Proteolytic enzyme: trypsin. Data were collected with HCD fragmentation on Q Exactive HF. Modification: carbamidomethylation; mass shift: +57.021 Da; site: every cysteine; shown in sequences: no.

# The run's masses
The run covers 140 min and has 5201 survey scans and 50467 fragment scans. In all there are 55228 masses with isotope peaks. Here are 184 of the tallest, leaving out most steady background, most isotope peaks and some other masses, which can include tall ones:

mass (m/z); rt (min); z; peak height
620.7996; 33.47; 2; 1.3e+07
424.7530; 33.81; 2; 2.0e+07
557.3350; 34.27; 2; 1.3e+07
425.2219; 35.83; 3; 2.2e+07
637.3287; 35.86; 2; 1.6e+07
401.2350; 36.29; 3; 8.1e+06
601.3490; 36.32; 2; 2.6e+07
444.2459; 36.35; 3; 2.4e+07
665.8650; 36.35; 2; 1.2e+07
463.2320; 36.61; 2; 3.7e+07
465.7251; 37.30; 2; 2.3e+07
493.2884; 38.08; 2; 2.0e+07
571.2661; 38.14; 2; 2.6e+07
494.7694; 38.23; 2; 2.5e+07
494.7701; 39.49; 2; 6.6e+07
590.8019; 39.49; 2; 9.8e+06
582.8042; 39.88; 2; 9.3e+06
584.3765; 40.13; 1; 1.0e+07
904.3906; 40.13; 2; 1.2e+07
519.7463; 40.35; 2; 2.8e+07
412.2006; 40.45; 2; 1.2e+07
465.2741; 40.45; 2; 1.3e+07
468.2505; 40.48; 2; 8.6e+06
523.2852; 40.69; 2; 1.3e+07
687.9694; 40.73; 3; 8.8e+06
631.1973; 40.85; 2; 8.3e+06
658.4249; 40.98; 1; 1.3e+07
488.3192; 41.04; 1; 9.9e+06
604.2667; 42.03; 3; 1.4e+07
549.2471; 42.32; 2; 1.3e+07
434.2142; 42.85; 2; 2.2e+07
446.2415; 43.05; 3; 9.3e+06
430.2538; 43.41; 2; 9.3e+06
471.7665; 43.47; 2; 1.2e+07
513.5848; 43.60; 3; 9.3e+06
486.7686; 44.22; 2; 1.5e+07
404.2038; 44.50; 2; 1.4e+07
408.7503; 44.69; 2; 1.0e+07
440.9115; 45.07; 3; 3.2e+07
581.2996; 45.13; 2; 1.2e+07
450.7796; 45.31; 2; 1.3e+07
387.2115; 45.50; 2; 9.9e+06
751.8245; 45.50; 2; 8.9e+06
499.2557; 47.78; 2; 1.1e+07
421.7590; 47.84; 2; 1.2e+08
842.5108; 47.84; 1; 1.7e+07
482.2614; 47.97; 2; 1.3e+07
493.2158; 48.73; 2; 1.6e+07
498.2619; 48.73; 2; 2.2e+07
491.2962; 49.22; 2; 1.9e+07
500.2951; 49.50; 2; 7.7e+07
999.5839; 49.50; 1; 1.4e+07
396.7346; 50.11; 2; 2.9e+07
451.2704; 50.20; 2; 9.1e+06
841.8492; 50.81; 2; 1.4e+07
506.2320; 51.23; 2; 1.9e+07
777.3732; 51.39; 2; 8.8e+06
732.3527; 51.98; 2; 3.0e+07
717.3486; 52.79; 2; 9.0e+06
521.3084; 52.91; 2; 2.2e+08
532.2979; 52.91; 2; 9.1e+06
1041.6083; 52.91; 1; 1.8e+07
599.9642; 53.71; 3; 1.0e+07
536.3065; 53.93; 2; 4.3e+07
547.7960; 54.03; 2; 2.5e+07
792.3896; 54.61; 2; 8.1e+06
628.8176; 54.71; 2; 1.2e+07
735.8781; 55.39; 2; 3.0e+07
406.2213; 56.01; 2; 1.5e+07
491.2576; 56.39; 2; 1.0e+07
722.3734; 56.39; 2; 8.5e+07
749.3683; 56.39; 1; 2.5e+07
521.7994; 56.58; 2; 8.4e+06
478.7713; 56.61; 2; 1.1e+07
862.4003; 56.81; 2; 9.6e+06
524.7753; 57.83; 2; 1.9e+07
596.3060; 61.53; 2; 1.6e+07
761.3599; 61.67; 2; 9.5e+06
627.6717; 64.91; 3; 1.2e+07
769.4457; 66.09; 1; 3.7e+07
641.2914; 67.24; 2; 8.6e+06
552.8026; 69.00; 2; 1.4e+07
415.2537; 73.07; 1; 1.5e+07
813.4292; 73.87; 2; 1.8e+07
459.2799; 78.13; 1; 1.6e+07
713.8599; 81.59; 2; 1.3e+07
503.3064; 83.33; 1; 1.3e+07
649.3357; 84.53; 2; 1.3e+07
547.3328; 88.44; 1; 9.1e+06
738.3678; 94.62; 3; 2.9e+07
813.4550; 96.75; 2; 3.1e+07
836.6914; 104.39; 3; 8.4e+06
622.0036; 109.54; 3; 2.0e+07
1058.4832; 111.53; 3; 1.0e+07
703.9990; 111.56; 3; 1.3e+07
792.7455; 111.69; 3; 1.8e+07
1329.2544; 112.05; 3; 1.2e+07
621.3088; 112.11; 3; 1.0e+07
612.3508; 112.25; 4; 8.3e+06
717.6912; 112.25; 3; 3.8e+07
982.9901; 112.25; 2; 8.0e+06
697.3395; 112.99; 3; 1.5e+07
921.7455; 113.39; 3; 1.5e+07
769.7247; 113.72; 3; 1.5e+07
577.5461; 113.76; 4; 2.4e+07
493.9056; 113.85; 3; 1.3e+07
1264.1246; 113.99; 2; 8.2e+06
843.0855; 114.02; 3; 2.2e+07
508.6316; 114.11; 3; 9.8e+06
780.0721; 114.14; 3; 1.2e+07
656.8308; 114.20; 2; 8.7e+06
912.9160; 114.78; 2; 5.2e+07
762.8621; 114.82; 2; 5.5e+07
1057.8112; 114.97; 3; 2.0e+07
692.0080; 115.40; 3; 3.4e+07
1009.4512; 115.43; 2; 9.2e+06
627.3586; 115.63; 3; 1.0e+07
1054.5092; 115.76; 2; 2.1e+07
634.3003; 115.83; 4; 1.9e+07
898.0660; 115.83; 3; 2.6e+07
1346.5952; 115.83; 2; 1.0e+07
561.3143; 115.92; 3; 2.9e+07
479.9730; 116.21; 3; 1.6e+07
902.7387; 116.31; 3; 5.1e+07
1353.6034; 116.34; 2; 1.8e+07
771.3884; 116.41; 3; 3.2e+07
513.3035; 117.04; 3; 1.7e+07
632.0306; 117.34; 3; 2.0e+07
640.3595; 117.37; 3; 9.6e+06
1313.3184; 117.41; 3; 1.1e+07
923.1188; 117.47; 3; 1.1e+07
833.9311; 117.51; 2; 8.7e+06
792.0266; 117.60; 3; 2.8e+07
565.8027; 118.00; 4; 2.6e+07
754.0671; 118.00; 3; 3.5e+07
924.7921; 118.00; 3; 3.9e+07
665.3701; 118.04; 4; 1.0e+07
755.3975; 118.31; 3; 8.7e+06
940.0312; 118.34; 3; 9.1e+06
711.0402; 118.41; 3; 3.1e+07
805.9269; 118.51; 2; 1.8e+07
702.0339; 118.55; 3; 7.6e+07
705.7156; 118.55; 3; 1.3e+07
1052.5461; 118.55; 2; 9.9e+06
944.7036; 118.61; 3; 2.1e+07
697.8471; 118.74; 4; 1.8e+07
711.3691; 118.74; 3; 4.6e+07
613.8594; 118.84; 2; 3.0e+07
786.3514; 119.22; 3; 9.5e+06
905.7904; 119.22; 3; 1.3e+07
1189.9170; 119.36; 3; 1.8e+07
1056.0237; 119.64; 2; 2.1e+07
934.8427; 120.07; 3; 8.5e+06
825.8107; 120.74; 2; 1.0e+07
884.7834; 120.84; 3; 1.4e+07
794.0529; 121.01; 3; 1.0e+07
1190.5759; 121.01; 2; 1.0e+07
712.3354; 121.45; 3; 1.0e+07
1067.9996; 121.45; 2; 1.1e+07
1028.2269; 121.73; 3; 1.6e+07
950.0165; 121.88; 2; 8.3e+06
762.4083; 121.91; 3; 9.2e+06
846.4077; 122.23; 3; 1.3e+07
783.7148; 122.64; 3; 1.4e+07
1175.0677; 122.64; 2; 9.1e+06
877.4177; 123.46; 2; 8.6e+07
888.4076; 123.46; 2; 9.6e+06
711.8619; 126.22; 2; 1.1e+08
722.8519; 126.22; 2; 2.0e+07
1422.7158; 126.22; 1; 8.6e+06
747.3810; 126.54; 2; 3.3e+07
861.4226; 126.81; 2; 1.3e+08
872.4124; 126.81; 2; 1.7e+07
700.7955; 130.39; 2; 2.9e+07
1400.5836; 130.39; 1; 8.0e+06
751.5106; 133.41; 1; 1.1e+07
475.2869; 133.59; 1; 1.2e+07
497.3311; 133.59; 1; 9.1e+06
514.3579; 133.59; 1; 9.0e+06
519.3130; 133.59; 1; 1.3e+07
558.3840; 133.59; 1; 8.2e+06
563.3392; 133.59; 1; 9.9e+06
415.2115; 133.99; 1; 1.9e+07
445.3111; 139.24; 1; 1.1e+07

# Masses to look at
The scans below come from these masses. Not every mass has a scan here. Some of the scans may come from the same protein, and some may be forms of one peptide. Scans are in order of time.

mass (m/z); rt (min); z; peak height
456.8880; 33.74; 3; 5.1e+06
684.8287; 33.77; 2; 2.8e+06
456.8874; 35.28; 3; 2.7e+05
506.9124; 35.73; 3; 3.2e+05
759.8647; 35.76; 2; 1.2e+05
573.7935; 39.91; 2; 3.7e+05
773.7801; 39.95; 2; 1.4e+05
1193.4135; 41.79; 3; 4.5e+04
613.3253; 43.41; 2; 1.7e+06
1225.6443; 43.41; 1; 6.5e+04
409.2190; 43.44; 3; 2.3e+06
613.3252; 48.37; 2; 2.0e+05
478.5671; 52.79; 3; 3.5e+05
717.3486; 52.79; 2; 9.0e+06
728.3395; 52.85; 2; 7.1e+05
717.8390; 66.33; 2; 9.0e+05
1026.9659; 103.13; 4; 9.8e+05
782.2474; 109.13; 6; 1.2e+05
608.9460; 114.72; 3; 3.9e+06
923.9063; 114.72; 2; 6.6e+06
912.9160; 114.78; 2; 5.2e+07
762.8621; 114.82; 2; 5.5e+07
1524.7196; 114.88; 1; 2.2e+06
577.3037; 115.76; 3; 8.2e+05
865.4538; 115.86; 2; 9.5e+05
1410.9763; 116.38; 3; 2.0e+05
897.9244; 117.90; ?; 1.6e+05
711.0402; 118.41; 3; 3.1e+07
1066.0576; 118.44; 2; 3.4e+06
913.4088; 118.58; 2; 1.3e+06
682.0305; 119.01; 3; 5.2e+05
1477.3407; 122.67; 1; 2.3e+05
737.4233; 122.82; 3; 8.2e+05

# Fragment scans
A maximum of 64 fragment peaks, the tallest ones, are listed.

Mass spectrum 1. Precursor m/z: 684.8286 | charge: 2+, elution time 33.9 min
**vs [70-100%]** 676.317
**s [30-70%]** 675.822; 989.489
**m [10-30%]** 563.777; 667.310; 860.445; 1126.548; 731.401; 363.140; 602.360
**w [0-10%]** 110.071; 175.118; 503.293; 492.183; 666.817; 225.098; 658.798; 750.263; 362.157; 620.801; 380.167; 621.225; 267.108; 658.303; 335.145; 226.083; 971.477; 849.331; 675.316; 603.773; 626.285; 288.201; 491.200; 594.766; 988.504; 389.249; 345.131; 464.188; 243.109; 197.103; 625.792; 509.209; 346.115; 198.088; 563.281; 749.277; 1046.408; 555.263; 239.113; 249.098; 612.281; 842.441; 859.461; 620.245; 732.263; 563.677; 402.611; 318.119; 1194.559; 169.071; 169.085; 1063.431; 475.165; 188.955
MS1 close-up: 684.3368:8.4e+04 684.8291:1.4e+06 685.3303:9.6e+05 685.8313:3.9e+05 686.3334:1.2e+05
Call: QNHEEEVNTLR (prob. 99%)
From: Keratin, type I cuticular Ha3-II (Krt33b, Q61897, Mus musculus) (or a close relative), a common contaminant
Peak identities: 175.118 (y1); 288.201 (y2); 389.249 (y3); 503.293 (y4); 602.360 (y5); 731.401 (y6); 860.445 (y7); 989.489 (y8); 1126.548 (y9); 563.777 (y9^2); 620.801 (y10^2); 243.109 (b2); 380.167 (b3); 509.209 (b4); 842.441 (y7-H2O); 971.477 (y8-H2O); 555.263 (y9-NH3^2); 612.281 (y10-NH3^2); 225.098 (b2-H2O); 226.083 (b2-NH3); 362.157 (b3-H2O); 363.140 (b3-NH3); 491.200 (b4-H2O); 492.183 (b4-NH3); 620.245 (b5-H2O); 621.225 (b5-NH3); 749.277 (b6-H2O); 750.263 (b6-NH3); 849.331 (b7-NH3); 1063.431 (b9-H2O); 675.822 (precursor-H2O^2); 676.317 (precursor-NH3^2); 239.113 (HE-CO internal); 249.098 (HE-H2O internal); 267.108 (HE internal); 110.071 (H immonium)

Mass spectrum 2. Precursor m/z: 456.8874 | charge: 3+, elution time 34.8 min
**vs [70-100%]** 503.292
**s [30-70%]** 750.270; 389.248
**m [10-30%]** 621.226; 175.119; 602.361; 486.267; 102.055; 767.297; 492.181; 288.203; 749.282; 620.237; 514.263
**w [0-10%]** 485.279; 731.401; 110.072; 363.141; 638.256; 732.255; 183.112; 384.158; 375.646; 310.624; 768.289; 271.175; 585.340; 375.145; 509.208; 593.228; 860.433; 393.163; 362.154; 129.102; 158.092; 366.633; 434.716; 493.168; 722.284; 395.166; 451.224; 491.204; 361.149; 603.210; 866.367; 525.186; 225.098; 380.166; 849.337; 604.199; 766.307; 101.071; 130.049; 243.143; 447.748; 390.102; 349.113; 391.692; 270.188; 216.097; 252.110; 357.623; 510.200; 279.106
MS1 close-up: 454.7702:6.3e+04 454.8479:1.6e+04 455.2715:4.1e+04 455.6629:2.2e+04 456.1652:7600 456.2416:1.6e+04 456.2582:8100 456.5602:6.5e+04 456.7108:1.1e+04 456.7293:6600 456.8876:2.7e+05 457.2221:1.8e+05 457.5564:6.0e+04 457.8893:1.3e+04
Same neutral mass as scan 1, at another charge. Recurring here: scan 1's b4, y1, y2, y3, y4, y5, y6 and y7.
Call: QNHEEEVNTLR (prob. 99%)
From: Keratin, type I cuticular Ha3-II (Krt33b, Q61897, Mus musculus) (or a close relative), a common contaminant
Peak identities: 175.119 (y1); 288.203 (y2); 389.248 (y3); 503.292 (y4); 602.361 (y5); 731.401 (y6); 860.433 (y7); 380.166 (b3); 509.208 (b4); 638.256 (b5); 767.297 (b6); 384.158 (b6^2); 866.367 (b7); 158.092 (y1-NH3); 271.175 (y2-NH3); 485.279 (y4-H2O); 486.267 (y4-NH3); 243.143 (y4-H2O^2); 585.340 (y5-NH3); 225.098 (b2-H2O); 362.154 (b3-H2O); 363.141 (b3-NH3); 491.204 (b4-H2O); 492.181 (b4-NH3); 620.237 (b5-H2O); 621.226 (b5-NH3); 310.624 (b5-H2O^2); 749.282 (b6-H2O); 750.270 (b6-NH3); 375.145 (b6-H2O^2); 849.337 (b7-NH3); 101.071 (a1); 216.097 (NT internal); 252.110 (NH internal); 102.055 (E immonium); 110.072 (H immonium)

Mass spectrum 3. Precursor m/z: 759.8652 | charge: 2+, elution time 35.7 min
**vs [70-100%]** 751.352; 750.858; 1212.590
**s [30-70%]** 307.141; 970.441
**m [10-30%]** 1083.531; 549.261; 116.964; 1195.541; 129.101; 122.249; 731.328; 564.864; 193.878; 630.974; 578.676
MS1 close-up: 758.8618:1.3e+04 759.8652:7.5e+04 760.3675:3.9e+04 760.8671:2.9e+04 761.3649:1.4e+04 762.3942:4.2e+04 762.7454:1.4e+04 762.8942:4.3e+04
Call: QLERENAELECK (prob. 90%)
From: Keratin, type I cuticular Ha3-II (Krt33b, Q61897, Mus musculus) (or a close relative), a common contaminant
Peak identities: 307.141 (y2); 549.261 (y4); 970.441 (b8); 1083.531 (b9); 1212.590 (b10); 129.101 (y1-H2O); 731.328 (y6-H2O); 1195.541 (b10-NH3); 750.858 (precursor-H2O^2); 751.352 (precursor-NH3^2)

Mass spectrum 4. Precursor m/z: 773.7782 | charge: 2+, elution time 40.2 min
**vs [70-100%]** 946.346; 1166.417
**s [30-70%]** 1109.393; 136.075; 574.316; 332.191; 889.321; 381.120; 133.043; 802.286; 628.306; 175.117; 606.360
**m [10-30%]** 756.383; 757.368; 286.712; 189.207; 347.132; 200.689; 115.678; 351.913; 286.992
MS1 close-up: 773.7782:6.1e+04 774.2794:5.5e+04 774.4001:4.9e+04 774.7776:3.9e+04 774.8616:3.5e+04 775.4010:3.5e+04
Call: YGCGYGSGCCSYR (prob. 99%)
From: Keratin-associated protein 21-1 (Krtap21-1, Q925H4, Mus musculus) (or a close relative), a common contaminant
Peak identities: 175.117 (y1); 889.321 (y7); 946.346 (y8); 1109.393 (y9); 1166.417 (y10); 381.120 (b3); 802.286 (b8); 133.043 (C(cam) immonium); 136.075 (Y immonium)

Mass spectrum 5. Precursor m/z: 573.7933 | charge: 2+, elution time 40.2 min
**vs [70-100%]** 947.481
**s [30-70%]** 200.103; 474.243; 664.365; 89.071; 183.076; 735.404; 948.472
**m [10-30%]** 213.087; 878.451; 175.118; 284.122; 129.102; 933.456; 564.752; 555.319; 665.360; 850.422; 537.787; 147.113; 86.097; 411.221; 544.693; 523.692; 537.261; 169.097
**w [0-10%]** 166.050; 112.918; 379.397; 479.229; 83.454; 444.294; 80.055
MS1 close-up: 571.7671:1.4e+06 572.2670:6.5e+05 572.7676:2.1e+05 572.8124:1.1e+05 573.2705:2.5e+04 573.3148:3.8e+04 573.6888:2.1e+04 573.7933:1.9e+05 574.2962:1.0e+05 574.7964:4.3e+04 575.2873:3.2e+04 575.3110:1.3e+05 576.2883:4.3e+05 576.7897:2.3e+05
Call: AQPDAPGVYTK (prob. 99%)
From: Anionic trypsin-2 (Prss2, P07146, Mus musculus)
Peak identities: 147.113 (y1); 411.221 (y3); 664.365 (y6); 735.404 (y7); 850.422 (y8); 947.481 (y9); 474.243 (y9^2); 200.103 (b2); 129.102 (y1-H2O); 183.076 (b2-NH3); 169.097 (AP internal); 213.087 (PD internal); 284.122 (PDA internal)

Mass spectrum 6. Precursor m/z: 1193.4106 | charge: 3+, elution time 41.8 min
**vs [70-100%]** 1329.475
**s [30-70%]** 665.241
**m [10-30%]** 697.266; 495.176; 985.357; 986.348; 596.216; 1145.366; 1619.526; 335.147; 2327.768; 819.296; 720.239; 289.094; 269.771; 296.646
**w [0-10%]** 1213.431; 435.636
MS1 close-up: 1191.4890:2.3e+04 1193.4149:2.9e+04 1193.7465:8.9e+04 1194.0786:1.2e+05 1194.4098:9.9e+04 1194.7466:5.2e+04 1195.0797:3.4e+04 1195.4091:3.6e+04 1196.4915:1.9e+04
Call: VSSCCGSVCSEEGCGQGCCQPSCCQTTCCR (prob. 60%)
From: Keratin associated protein 4-22 (Krtap4-22, B1AQA7, Mus musculus) (or a close relative), a common contaminant, if the peptide is right
Peak identities: 335.147 (y2); 495.176 (y3); 596.216 (y4); 697.266 (y5); 985.357 (y7); 1145.366 (y8); 1329.475 (y10); 665.241 (y10^2); 1213.431 (b11); 720.239 (b7-H2O); 819.296 (b8-H2O); 289.094 (CQ internal)

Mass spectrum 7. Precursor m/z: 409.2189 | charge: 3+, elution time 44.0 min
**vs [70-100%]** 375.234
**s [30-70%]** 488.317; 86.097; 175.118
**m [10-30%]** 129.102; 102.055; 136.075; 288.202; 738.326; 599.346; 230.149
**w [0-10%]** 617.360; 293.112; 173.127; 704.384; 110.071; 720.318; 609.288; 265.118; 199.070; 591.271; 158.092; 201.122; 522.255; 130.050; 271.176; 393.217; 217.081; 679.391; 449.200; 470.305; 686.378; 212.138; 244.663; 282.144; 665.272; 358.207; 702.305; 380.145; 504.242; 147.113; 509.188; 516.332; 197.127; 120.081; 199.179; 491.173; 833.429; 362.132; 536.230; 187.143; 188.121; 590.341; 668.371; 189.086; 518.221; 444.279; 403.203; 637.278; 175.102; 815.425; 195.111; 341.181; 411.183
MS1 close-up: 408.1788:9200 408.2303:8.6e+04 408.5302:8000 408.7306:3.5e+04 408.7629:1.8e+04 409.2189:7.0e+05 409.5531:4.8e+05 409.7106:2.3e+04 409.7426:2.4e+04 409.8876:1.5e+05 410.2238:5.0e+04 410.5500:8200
Call: TKYESELSLR (prob. 98%)
From: Keratin, type I cuticular Ha3-II (Krt33b, Q61897, Mus musculus) (or a close relative), a common contaminant
Peak identities: 175.118 (y1); 288.202 (y2); 375.234 (y3); 188.121 (y3^2); 488.317 (y4); 244.663 (y4^2); 617.360 (y5); 833.429 (y7); 230.149 (b2); 393.217 (b3); 522.255 (b4); 609.288 (b5); 738.326 (b6); 158.092 (y1-NH3); 271.176 (y2-NH3); 358.207 (y3-NH3); 470.305 (y4-H2O); 599.346 (y5-H2O); 686.378 (y6-H2O); 815.425 (y7-H2O); 212.138 (b2-H2O); 504.242 (b4-H2O); 591.271 (b5-H2O); 720.318 (b6-H2O); 173.127 (LS-CO internal); 189.086 (ES-CO internal); 199.070 (ES-H2O internal); 201.122 (LS internal); 217.081 (ES internal); 265.118 (YE-CO internal); 293.112 (YE internal); 362.132 (YES-H2O internal); 380.145 (YES internal); 509.188 (YESE internal); 86.097 (L/I immonium); 102.055 (E immonium); 136.075 (Y immonium)

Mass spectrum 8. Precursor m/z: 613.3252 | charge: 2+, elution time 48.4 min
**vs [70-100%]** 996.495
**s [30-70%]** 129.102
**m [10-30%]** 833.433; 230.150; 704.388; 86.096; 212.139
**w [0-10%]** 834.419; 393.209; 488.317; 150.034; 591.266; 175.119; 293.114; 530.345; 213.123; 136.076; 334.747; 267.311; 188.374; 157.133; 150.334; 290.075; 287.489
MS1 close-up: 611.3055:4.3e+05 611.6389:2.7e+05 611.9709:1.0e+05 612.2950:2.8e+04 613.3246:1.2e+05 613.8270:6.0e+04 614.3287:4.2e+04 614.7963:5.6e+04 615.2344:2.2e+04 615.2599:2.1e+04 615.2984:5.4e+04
Same neutral mass as scan 7, at another charge, but 4 min later. The peaks in common include scan 7's b2, b3, y1, y4 and y7.
Call: TKYESELSLR (prob. 95%) or TKYETEVSLR (prob. 5%)
From: Keratin, type I cuticular Ha3-II (Krt33b, Q61897, Mus musculus) (or a close relative), a common contaminant
Peak identities (best match): 175.119 (y1); 488.317 (y4); 704.388 (y6); 833.433 (y7); 996.495 (y8); 230.150 (b2); 393.209 (b3); 212.139 (b2-H2O); 213.123 (b2-NH3); 591.266 (b5-H2O); 293.114 (YE internal); 86.096 (L/I immonium); 136.076 (Y immonium)

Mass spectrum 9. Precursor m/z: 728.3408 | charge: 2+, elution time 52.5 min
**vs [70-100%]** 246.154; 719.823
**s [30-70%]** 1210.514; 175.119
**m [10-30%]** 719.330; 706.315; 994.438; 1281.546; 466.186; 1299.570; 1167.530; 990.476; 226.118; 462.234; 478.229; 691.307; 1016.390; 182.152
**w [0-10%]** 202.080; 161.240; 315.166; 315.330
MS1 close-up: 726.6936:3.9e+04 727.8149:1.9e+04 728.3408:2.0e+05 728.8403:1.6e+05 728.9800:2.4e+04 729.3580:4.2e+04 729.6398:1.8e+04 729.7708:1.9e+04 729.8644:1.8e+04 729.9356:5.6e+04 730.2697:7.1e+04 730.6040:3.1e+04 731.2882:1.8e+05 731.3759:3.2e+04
Call: NSLENTLAESEAR, carrying a sodium ion in place of a proton (+21.982 Da) at an undetermined site (prob. 90%)
From: Keratin, type I cuticular Ha3-II (Krt33b, Q61897, Mus musculus) (or a close relative), a common contaminant
Peak identities: 175.119 (y1); 246.154 (y2); 462.234 (y4); 990.476 (y9); 202.080 (b2); 315.166 (b3); 466.186 (b4); 994.438 (b9); 1210.514 (b11); 1281.546 (b12); 719.330 (precursor-H2O^2); 719.823 (precursor-NH3^2)

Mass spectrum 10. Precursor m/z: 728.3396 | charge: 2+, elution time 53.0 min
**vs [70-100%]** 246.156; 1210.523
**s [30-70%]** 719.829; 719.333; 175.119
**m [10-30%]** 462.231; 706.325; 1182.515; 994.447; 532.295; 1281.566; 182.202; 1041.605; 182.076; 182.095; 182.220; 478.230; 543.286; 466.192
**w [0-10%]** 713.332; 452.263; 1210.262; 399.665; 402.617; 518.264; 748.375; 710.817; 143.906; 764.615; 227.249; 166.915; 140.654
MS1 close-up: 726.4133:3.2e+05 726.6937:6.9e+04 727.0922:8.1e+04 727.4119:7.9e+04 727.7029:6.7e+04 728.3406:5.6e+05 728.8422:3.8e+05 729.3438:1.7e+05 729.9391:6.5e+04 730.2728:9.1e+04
The same neutral mass and time as scan 9, whose b4, b9, b11, b12, y2 and y4 recur. So it is probably the same peptide, although on its own this scan gives no match.
Call: no peptide assigned

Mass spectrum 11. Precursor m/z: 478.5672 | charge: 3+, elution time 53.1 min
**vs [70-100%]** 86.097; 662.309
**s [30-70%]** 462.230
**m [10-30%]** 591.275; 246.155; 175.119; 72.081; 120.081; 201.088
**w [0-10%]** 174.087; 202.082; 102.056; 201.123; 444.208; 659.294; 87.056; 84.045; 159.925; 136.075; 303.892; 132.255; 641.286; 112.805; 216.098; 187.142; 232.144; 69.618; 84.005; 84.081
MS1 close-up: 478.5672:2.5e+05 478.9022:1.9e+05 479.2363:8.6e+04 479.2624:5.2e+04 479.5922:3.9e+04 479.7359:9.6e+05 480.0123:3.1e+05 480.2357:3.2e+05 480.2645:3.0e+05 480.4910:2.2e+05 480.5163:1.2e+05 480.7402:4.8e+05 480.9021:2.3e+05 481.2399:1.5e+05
Compared with scan 9, this peptide measures about 21.99 Da lighter. Shared peaks include that scan's b2, y1, y2 and y4. Shifted by that mass: that scan's b4 to 444.208.
Call: NSLENTLAESEAR (prob. 99%)
From: Keratin, type I cuticular Ha3-II (Krt33b, Q61897, Mus musculus) (or a close relative), a common contaminant
Peak identities: 175.119 (y1); 246.155 (y2); 462.230 (y4); 591.275 (y5); 662.309 (y6); 202.082 (b2); 444.208 (b4); 659.294 (b6); 641.286 (b6-H2O); 87.056 (a1); 174.087 (a2); 201.088 (AE internal); 201.123 (SL internal); 216.098 (NT internal); 84.045 (E-H2O immonium); 86.097 (L/I immonium); 102.056 (E immonium)

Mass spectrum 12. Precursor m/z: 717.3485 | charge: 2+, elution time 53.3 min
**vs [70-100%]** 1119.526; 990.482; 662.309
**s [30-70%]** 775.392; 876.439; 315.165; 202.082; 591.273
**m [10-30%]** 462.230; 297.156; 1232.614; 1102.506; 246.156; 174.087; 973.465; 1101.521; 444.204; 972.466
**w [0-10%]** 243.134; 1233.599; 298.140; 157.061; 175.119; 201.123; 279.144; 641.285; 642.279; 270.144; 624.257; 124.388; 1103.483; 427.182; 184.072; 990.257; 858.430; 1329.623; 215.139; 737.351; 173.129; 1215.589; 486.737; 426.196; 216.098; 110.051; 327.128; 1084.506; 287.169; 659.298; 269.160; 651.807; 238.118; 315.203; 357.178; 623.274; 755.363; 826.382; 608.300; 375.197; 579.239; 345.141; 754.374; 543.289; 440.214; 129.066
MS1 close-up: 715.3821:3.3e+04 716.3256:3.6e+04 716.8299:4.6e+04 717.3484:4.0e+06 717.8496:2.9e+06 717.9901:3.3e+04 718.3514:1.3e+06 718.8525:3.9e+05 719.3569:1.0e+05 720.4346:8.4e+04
Same neutral mass as scan 11, in a different charge state and at about the same time. Shared peaks include scan 11's b2, b4, b6, y1, y2, y4, y5 and y6.
Call: NSLENTLAESEAR (prob. 99%)
From: Keratin, type I cuticular Ha3-II (Krt33b, Q61897, Mus musculus) (or a close relative), a common contaminant
Peak identities: 175.119 (y1); 246.156 (y2); 375.197 (y3); 462.230 (y4); 591.273 (y5); 662.309 (y6); 775.392 (y7); 876.439 (y8); 990.482 (y9); 1119.526 (y10); 1232.614 (y11); 202.082 (b2); 315.165 (b3); 444.204 (b4); 659.298 (b6); 972.466 (b9); 858.430 (y8-H2O); 973.465 (y9-NH3); 486.737 (y9-H2O^2); 1101.521 (y10-H2O); 1102.506 (y10-NH3); 1215.589 (y11-NH3); 608.300 (y11-NH3^2); 651.807 (y12-NH3^2); 184.072 (b2-H2O); 297.156 (b3-H2O); 298.140 (b3-NH3); 426.196 (b4-H2O); 427.182 (b4-NH3); 641.285 (b6-H2O); 754.374 (b7-H2O); 174.087 (a2); 287.169 (a3); 173.129 (SL-CO internal); 201.123 (SL internal); 215.139 (TL internal); 216.098 (NT internal); 243.134 (LE internal); 327.128 (ENT-H2O internal); 345.141 (ENT internal); 357.178 (LEN internal)

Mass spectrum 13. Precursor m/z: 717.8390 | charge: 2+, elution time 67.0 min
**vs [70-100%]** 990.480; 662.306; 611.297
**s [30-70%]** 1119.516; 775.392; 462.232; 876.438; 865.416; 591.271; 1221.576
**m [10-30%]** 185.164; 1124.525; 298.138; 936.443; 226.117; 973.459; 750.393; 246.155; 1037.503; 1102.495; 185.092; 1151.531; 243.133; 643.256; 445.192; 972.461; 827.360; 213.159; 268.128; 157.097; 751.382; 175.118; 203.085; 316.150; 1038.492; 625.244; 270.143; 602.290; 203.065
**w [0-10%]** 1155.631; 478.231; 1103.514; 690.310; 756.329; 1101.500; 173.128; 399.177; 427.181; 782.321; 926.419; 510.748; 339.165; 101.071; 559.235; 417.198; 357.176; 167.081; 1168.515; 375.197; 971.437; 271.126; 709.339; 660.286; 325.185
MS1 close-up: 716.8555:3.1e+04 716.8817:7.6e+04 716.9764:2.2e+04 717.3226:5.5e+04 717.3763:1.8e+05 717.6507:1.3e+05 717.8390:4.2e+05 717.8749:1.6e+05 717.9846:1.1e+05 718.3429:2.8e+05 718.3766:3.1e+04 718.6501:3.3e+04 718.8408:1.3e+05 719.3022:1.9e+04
Against scan 12, this peptide measures about 0.98 Da heavier. Recurring here: that scan's y3, y4, y5, y6, y7, y8, y9 and y10. Shifted by that mass: that scan's b2 to 203.065, b3 to 316.150, b4 to 445.192, b6 to 660.286.
Call: N(+0.98)SLENTLAESEAR (prob. 98%)
From: Keratin, type I cuticular Ha3-II (Krt33b, Q61897, Mus musculus) (or a close relative), a common contaminant
Peak identities: 175.118 (y1); 246.155 (y2); 375.197 (y3); 462.232 (y4); 591.271 (y5); 662.306 (y6); 775.392 (y7); 876.438 (y8); 990.480 (y9); 1119.516 (y10); 203.065 (b2); 316.150 (b3); 445.192 (b4); 559.235 (b5); 660.286 (b6); 972.461 (y9-H2O); 1102.495 (y10-NH3); 298.138 (b3-H2O); 427.181 (b4-H2O); 643.256 (b6-NH3); 417.198 (a4); 243.133 (LE internal); 339.165 (LEN-H2O internal); 357.176 (LEN internal)

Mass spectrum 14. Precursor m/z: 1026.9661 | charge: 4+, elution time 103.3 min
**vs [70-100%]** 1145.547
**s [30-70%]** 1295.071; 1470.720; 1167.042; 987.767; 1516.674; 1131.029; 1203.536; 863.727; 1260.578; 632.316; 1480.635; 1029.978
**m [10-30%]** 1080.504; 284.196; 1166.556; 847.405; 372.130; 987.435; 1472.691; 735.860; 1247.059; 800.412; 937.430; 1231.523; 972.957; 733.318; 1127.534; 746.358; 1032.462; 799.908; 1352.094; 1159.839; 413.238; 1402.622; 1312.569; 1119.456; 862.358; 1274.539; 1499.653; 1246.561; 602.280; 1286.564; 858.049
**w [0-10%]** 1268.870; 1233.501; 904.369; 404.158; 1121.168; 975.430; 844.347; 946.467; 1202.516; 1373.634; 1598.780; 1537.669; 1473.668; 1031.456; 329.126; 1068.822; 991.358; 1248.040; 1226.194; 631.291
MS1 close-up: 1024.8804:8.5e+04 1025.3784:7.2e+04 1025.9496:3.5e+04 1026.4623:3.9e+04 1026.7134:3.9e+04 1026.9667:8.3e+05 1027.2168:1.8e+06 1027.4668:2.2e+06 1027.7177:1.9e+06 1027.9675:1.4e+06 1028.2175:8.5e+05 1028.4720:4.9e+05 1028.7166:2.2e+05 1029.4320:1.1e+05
Call: GLLESEDCKLPCNPCATTNACDKPIGPCVTNPCVTR (prob. 99%)
From: Keratin, type I cuticular Ha3-II (Krt33b, Q61897, Mus musculus) (or a close relative), a common contaminant
Peak identities: 632.316 (y5); 746.358 (y6); 847.405 (y7); 946.467 (y8); 602.280 (y10^2); 1260.578 (y11); 1470.720 (y13); 735.860 (y13^2); 799.908 (y14^2); 937.430 (y16^2); 972.957 (y17^2); 1029.978 (y18^2); 1080.504 (y19^2); 1131.029 (y20^2); 1166.556 (y21^2); 1246.561 (y22^2); 1295.071 (y23^2); 863.727 (y23^3); 1352.094 (y24^2); 1480.635 (y26^2); 987.435 (y26^3); 1121.168 (y29^3); 1202.516 (y31^3); 1231.523 (y32^3); 1274.539 (y33^3); 284.196 (b3); 413.238 (b4); 904.369 (b8); 1032.462 (b9); 1145.547 (b10); 1402.622 (b12); 1516.674 (b13); 1286.564 (y23-NH3^2); 1127.534 (b10-H2O); 1499.653 (b13-NH3); 329.126 (PCA internal); 372.130 (PCN internal); 404.158 (DCK internal); 800.412 (y14^2 M+1); 987.767 (y26^3 M+1); 1247.059 (y22^2 M+1)

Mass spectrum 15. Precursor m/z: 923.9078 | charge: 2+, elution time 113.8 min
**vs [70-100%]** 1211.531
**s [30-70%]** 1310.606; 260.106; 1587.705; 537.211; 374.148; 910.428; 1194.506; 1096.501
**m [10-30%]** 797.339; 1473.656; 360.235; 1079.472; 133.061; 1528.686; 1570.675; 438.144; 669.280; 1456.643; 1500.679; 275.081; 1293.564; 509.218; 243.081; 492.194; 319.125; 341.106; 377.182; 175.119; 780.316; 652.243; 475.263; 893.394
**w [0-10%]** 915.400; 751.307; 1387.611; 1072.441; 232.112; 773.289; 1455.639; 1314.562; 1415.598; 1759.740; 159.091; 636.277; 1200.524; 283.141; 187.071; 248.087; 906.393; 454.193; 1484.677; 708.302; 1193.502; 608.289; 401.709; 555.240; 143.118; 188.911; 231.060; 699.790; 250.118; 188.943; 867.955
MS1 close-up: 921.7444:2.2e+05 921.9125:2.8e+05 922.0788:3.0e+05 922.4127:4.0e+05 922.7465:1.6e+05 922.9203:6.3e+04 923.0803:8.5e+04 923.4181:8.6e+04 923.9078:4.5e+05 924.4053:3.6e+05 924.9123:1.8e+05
Call: no confident match

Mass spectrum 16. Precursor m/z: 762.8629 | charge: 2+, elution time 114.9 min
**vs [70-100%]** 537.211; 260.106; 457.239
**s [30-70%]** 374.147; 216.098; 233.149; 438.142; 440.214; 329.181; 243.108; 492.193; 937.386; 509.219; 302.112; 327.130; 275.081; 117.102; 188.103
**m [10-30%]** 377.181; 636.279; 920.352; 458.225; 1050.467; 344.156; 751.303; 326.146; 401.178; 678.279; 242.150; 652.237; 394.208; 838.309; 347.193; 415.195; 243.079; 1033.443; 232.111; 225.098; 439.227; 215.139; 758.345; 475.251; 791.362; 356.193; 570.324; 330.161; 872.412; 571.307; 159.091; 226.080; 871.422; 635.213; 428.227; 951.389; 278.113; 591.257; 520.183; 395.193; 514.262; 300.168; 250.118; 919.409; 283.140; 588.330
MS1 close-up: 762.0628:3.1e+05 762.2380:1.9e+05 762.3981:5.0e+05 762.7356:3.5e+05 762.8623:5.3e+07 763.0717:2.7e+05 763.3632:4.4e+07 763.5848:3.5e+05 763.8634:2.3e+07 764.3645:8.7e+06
Call: VCNYVDWIQNTI (prob. 99%)
From: Anionic trypsin-2 (Prss2, P07146, Mus musculus) (or a close relative)
Peak identities: 233.149 (y2); 347.193 (y3); 475.251 (y4); 588.330 (y5); 260.106 (b2); 374.147 (b3); 537.211 (b4); 636.279 (b5); 751.303 (b6); 937.386 (b7); 1050.467 (b8); 215.139 (y2-H2O); 329.181 (y3-H2O); 330.161 (y3-NH3); 457.239 (y4-H2O); 458.225 (y4-NH3); 570.324 (y5-H2O); 571.307 (y5-NH3); 871.422 (y7-H2O); 872.412 (y7-NH3); 520.183 (b4-NH3); 920.352 (b7-NH3); 1033.443 (b8-NH3); 232.111 (a2); 509.219 (a4); 188.103 (NT-CO internal); 216.098 (NT internal); 242.150 (IQ internal); 243.108 (QN internal); 250.118 (NY-CO internal); 275.081 (CN internal); 278.113 (NY internal); 300.168 (WI internal); 302.112 (DW internal); 326.146 (QNT-H2O internal); 344.156 (QNT internal); 356.193 (IQN internal); 377.181 (NYV internal); 401.178 (VDW internal); 415.195 (DWI internal); 428.227 (WIQ internal); 438.142 (CNY internal); 514.262 (VDWI internal); 159.091 (W immonium)

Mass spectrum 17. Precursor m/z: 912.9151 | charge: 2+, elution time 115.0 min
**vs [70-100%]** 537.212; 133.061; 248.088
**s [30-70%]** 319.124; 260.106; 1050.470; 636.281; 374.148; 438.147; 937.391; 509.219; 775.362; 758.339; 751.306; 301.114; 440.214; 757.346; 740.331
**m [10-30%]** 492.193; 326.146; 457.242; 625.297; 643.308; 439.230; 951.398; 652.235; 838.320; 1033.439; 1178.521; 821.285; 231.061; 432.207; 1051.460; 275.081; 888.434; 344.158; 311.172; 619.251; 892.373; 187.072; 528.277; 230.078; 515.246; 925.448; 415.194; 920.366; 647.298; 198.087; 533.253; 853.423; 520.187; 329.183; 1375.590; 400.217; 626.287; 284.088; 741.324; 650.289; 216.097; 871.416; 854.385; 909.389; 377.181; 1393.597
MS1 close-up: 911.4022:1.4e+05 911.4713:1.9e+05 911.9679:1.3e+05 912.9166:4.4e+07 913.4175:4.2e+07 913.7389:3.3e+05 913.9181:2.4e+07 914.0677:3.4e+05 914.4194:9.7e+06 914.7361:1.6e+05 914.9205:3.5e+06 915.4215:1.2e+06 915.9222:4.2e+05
Compared with scan 16, the neutral mass is about 300.10 Da heavier. The two peak together, so the shorter may have broken off the longer in the ion source. Recurring here: that scan's b2, b3, b4, b5, b6, b7 and b8. Shifted by that mass: scan 16's y2 to 533.253 (y5 here), y3 to 647.298 (y6 here), y4 to 775.362 (y7 here), y5 to 888.434 (y8 here).
Call: VCNYVDWIQNTIADN (prob. 99%)
From: Anionic trypsin-2 (Prss2, P07146, Mus musculus)
Peak identities: 133.061 (y1); 248.088 (y2); 319.124 (y3); 432.207 (y4); 533.253 (y5); 647.298 (y6); 775.362 (y7); 888.434 (y8); 260.106 (b2); 374.148 (b3); 537.212 (b4); 636.281 (b5); 751.306 (b6); 937.391 (b7); 1050.470 (b8); 1178.521 (b9); 1393.597 (b11); 230.078 (y2-H2O); 231.061 (y2-NH3); 301.114 (y3-H2O); 515.246 (y5-H2O); 757.346 (y7-H2O); 758.339 (y7-NH3); 871.416 (y8-NH3); 520.187 (b4-NH3); 619.251 (b5-NH3); 920.366 (b7-NH3); 1033.439 (b8-NH3); 1375.590 (b11-H2O); 509.219 (a4); 909.389 (a7); 187.072 (AD internal); 198.087 (NT-H2O internal); 216.097 (NT internal); 275.081 (CN internal); 311.172 (NTI-H2O internal); 326.146 (QNT-H2O internal); 329.183 (NTI internal); 344.158 (QNT internal); 377.181 (NYV internal); 400.217 (NTIA internal); 415.194 (DWI internal); 457.242 (IQNT internal)

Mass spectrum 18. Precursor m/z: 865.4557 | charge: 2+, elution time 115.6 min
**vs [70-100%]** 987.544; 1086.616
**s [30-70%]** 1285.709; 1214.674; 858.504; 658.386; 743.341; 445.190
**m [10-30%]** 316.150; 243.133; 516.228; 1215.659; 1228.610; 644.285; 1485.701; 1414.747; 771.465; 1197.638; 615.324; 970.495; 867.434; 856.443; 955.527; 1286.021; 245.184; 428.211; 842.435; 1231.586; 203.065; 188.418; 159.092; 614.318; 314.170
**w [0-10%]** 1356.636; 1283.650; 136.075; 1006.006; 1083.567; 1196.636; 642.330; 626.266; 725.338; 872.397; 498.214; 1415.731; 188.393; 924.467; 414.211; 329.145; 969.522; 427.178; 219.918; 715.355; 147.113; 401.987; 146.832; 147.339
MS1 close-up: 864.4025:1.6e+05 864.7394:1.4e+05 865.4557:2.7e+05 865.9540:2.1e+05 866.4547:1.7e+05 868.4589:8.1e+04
Call: SDLEAQVESLRQELL (prob. 99%)
From: Keratin, type I cuticular Ha3-II (Krt33b, Q61897, Mus musculus) (or a close relative), a common contaminant
Peak identities: 245.184 (y2); 658.386 (y5); 771.465 (y6); 858.504 (y7); 987.544 (y8); 1086.616 (y9); 1214.674 (y10); 1285.709 (y11); 1414.747 (y12); 203.065 (b2); 316.150 (b3); 445.190 (b4); 516.228 (b5); 644.285 (b6); 872.397 (b8); 1228.610 (b11); 1485.701 (b13); 969.522 (y8-H2O); 1197.638 (y10-NH3); 427.178 (b4-H2O); 498.214 (b5-H2O); 626.266 (b6-H2O); 725.338 (b7-H2O); 856.443 (precursor-H2O^2); 243.133 (LE internal); 314.170 (LEA internal); 329.145 (EAQ internal); 414.211 (RQE internal); 428.211 (EAQV internal)

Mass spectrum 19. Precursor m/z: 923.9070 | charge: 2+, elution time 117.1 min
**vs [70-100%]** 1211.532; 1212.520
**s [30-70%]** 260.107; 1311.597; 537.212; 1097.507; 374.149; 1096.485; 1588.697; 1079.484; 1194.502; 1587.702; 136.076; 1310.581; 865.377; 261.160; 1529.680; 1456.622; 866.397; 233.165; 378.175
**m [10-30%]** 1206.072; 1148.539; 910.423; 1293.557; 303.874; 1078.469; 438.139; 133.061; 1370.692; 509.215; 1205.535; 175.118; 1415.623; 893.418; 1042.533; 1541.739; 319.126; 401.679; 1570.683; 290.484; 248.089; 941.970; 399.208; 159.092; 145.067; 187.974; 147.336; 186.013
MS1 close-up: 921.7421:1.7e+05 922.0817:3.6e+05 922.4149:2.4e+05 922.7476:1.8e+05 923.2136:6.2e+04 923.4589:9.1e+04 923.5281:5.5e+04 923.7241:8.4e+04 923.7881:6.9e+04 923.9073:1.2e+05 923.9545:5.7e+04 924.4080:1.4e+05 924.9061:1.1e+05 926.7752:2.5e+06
Call: unidentified

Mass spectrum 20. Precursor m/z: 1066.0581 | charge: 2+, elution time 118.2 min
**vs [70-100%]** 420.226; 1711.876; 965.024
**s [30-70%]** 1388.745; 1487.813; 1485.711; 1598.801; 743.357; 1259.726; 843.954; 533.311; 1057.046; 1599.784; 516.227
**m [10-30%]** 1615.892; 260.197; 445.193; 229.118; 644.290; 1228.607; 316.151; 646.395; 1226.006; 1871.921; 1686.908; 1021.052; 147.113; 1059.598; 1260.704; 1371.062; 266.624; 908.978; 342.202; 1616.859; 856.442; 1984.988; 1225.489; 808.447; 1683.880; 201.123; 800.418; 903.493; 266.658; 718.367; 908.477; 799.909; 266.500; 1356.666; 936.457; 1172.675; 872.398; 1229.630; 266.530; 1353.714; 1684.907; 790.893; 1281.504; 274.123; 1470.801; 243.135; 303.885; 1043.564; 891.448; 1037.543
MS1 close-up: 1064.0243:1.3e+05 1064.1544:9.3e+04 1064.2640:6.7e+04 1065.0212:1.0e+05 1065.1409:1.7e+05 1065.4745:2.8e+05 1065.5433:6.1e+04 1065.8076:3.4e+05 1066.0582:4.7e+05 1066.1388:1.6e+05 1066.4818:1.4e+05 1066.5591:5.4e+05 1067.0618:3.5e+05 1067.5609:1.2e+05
Against scan 18, this peptide measures about 401.20 Da heavier. The peaks in common include that scan's b3, b4, b5, b6, b8, b11 and b13. Shifted by that mass: scan 18's y2 to 646.395 (y5 here), y5 to 1059.598 (y8 here), y6 to 1172.675 (y9 here), y7 to 1259.726 (y10 here), y8 to 1388.745 (y11 here).
Call: SDLEAQVESLRQELLCLK (prob. 99%)
From: Keratin, type I cuticular Ha3-II (Krt33b, Q61897, Mus musculus) (or a close relative), a common contaminant
Peak identities: 147.113 (y1); 260.197 (y2); 420.226 (y3); 533.311 (y4); 646.395 (y5); 903.493 (y7); 1059.598 (y8); 1172.675 (y9); 1259.726 (y10); 1388.745 (y11); 1487.813 (y12); 1615.892 (y13); 808.447 (y13^2); 1686.908 (y14); 843.954 (y14^2); 908.477 (y15^2); 965.024 (y16^2); 316.151 (b3); 445.193 (b4); 516.227 (b5); 644.290 (b6); 743.357 (b7); 872.398 (b8); 1228.607 (b11); 1356.666 (b12); 1485.711 (b13); 1598.801 (b14); 799.909 (b14^2); 1711.876 (b15); 856.442 (b15^2); 1871.921 (b16); 936.457 (b16^2); 1984.988 (b17); 1470.801 (y12-NH3); 790.893 (b14-H2O^2); 1683.880 (a15); 1057.046 (precursor-H2O^2); 201.123 (SL internal); 229.118 (DL internal); 243.135 (LE internal); 274.123 (LC internal); 800.418 (b14^2 M+1); 908.978 (y15^2 M+1)

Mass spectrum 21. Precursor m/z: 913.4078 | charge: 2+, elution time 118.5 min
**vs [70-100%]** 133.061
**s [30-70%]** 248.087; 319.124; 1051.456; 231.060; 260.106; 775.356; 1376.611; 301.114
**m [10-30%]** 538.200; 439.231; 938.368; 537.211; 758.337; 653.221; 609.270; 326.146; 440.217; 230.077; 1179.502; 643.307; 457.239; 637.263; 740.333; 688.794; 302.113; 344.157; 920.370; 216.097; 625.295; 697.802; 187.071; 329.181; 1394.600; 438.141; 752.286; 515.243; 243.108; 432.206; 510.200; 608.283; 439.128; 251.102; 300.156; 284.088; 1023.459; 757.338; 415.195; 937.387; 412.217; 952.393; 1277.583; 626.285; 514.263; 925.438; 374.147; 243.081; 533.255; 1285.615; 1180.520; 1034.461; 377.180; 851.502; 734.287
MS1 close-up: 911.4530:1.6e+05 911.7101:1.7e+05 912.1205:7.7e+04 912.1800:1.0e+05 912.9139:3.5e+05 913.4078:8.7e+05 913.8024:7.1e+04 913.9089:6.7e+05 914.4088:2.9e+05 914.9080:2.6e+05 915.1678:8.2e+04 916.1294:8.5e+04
Call: VCN(+0.98)YVDWIQNTIADN (prob. 35%)
From: Anionic trypsin-2 (Prss2, P07146, Mus musculus), if the peptide is right
Peak identities: 133.061 (y1); 248.087 (y2); 319.124 (y3); 432.206 (y4); 533.255 (y5); 775.356 (y7); 260.106 (b2); 538.200 (b4); 637.263 (b5); 752.286 (b6); 938.368 (b7); 1051.456 (b8); 1179.502 (b9); 1394.600 (b11); 230.077 (y2-H2O); 231.060 (y2-NH3); 301.114 (y3-H2O); 515.243 (y5-H2O); 757.338 (y7-H2O); 758.337 (y7-NH3); 734.287 (b6-H2O); 510.200 (a4); 609.270 (a5); 1023.459 (a8); 187.071 (AD internal); 216.097 (NT internal); 243.108 (QN internal); 300.156 (IAD internal); 302.113 (DW internal); 326.146 (QNT-H2O internal); 329.181 (NTI internal); 344.157 (QNT internal); 415.195 (DWI internal); 439.128 (CN(+0.98)Y internal); 457.239 (IQNT internal); 514.263 (VDWI internal)

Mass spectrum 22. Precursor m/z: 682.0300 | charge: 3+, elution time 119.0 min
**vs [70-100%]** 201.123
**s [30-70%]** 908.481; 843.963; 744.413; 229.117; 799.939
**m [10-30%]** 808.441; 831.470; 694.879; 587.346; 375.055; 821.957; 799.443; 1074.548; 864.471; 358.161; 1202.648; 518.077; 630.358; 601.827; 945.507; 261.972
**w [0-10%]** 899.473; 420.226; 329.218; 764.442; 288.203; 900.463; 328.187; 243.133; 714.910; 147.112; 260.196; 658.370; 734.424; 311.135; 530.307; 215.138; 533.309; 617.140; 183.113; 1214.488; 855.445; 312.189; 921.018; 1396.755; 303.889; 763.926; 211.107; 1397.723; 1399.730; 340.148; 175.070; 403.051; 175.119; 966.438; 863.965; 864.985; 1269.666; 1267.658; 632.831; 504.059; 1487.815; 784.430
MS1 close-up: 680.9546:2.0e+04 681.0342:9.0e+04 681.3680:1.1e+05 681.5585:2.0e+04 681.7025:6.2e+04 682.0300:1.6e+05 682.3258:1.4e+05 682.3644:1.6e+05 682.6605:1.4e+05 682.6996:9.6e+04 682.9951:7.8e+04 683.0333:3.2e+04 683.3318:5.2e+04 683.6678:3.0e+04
Compared with scan 20, the neutral mass is about 87.03 Da lighter. Recurring here: scan 20's y1, y2, y3, y4, y12, y13^2, y14^2 and y15^2. Moved by the same mass: that scan's b3 to 229.117 (b2 here), b4 to 358.161 (b3 here).
Call: DLEAQVESLRQELLCLK (prob. 99%)
From: Keratin, type I cuticular Ha3-II (Krt33b, Q61897, Mus musculus) (or a close relative), a common contaminant
Peak identities: 147.112 (y1); 260.196 (y2); 420.226 (y3); 533.309 (y4); 630.358 (y10^2); 694.879 (y11^2); 1487.815 (y12); 744.413 (y12^2); 808.441 (y13^2); 843.963 (y14^2); 908.481 (y15^2); 229.117 (b2); 358.161 (b3); 799.443 (y13-H2O^2); 899.473 (y15-H2O^2); 211.107 (b2-H2O); 340.148 (b3-H2O); 201.123 (a2); 215.138 (LE-CO internal); 243.133 (LE internal)

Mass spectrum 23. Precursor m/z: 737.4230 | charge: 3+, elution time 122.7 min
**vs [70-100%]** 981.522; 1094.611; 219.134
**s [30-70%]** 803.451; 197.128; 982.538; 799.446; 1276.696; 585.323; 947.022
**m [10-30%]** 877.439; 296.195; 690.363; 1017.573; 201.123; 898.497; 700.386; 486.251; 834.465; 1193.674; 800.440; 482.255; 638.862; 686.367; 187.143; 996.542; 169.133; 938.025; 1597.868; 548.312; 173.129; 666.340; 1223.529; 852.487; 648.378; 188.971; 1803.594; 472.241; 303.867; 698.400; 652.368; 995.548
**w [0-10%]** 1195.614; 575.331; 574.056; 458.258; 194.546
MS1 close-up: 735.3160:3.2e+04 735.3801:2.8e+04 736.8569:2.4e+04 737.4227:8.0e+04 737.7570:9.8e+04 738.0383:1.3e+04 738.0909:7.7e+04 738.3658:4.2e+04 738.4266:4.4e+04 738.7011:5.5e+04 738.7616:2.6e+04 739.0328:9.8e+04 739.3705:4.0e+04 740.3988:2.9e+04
Call: none found

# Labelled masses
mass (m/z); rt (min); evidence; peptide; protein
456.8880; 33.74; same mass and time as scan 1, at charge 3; QNHEEEVNTLR; Krt33b (or a close relative), a contaminant
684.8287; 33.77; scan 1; QNHEEEVNTLR; Krt33b (or a close relative), a contaminant
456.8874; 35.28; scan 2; QNHEEEVNTLR; Krt33b (or a close relative), a contaminant
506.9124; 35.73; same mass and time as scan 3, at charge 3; QLERENAELECK; Krt33b (or a close relative), a contaminant
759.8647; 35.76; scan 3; QLERENAELECK; Krt33b (or a close relative), a contaminant
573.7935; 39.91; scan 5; AQPDAPGVYTK; Prss2
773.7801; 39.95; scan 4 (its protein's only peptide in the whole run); YGCGYGSGCCSYR; Krtap21-1 (or a close relative), a contaminant (rests on one peptide)
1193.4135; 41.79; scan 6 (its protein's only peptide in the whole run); VSSCCGSVCSEEGCGQGCCQPSCCQTTCCR (uncertain); Krtap4-22 (or a close relative), a contaminant, if the peptide is right (rests on one peptide)
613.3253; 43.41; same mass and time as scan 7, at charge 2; TKYESELSLR; Krt33b (or a close relative), a contaminant
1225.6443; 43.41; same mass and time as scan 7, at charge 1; TKYESELSLR; Krt33b (or a close relative), a contaminant
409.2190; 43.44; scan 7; TKYESELSLR; Krt33b (or a close relative), a contaminant
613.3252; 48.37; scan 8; TKYESELSLR; Krt33b (or a close relative), a contaminant
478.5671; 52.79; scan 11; NSLENTLAESEAR; Krt33b (or a close relative), a contaminant
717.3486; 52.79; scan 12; NSLENTLAESEAR; Krt33b (or a close relative), a contaminant
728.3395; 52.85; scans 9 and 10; NSLENTLAESEAR with a sodium ion in place of a proton (+21.982 Da) (unlocalised); Krt33b (or a close relative), a contaminant
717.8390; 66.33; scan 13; N(+0.98)SLENTLAESEAR; Krt33b (or a close relative), a contaminant
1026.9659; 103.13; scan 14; GLLESEDCKLPCNPCATTNACDKPIGPCVTNPCVTR; Krt33b (or a close relative), a contaminant
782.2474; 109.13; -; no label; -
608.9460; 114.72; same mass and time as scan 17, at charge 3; VCNYVDWIQNTIADN; Prss2
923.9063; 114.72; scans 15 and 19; no label; -
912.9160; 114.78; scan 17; VCNYVDWIQNTIADN; Prss2
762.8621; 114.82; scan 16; VCNYVDWIQNTI; Prss2 (or a close relative)
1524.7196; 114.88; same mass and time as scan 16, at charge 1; VCNYVDWIQNTI; Prss2 (or a close relative)
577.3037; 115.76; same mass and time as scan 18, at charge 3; SDLEAQVESLRQELL; Krt33b (or a close relative), a contaminant
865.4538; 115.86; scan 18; SDLEAQVESLRQELL; Krt33b (or a close relative), a contaminant
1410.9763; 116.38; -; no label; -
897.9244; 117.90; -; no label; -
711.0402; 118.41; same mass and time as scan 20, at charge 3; SDLEAQVESLRQELLCLK; Krt33b (or a close relative), a contaminant
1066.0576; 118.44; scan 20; SDLEAQVESLRQELLCLK; Krt33b (or a close relative), a contaminant
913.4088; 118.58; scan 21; VCN(+0.98)YVDWIQNTIADN (only a guess); Prss2, if the peptide is right
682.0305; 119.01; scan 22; DLEAQVESLRQELLCLK; Krt33b (or a close relative), a contaminant
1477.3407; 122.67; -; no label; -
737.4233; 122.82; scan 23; no label; -

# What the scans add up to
- Scans 1, 2, 3, 7, 8, 9, 11, 12, 13, 14, 18, 20 and 22: 8 peptides of Keratin, type I cuticular Ha3-II (Krt33b, Q61897, Mus musculus), a common contaminant. These scans cover residues 76-87, 143-152, 174-202, 294-306 and 358-393 of its 404 residues.
- Scans 5, 16 and 17: 3 peptides of Anionic trypsin-2 (Prss2, P07146, Mus musculus). These scans cover residues 221-246 of its 246 residues. 1 of the peptides could also come from a close relative. Scan 21 may belong here too.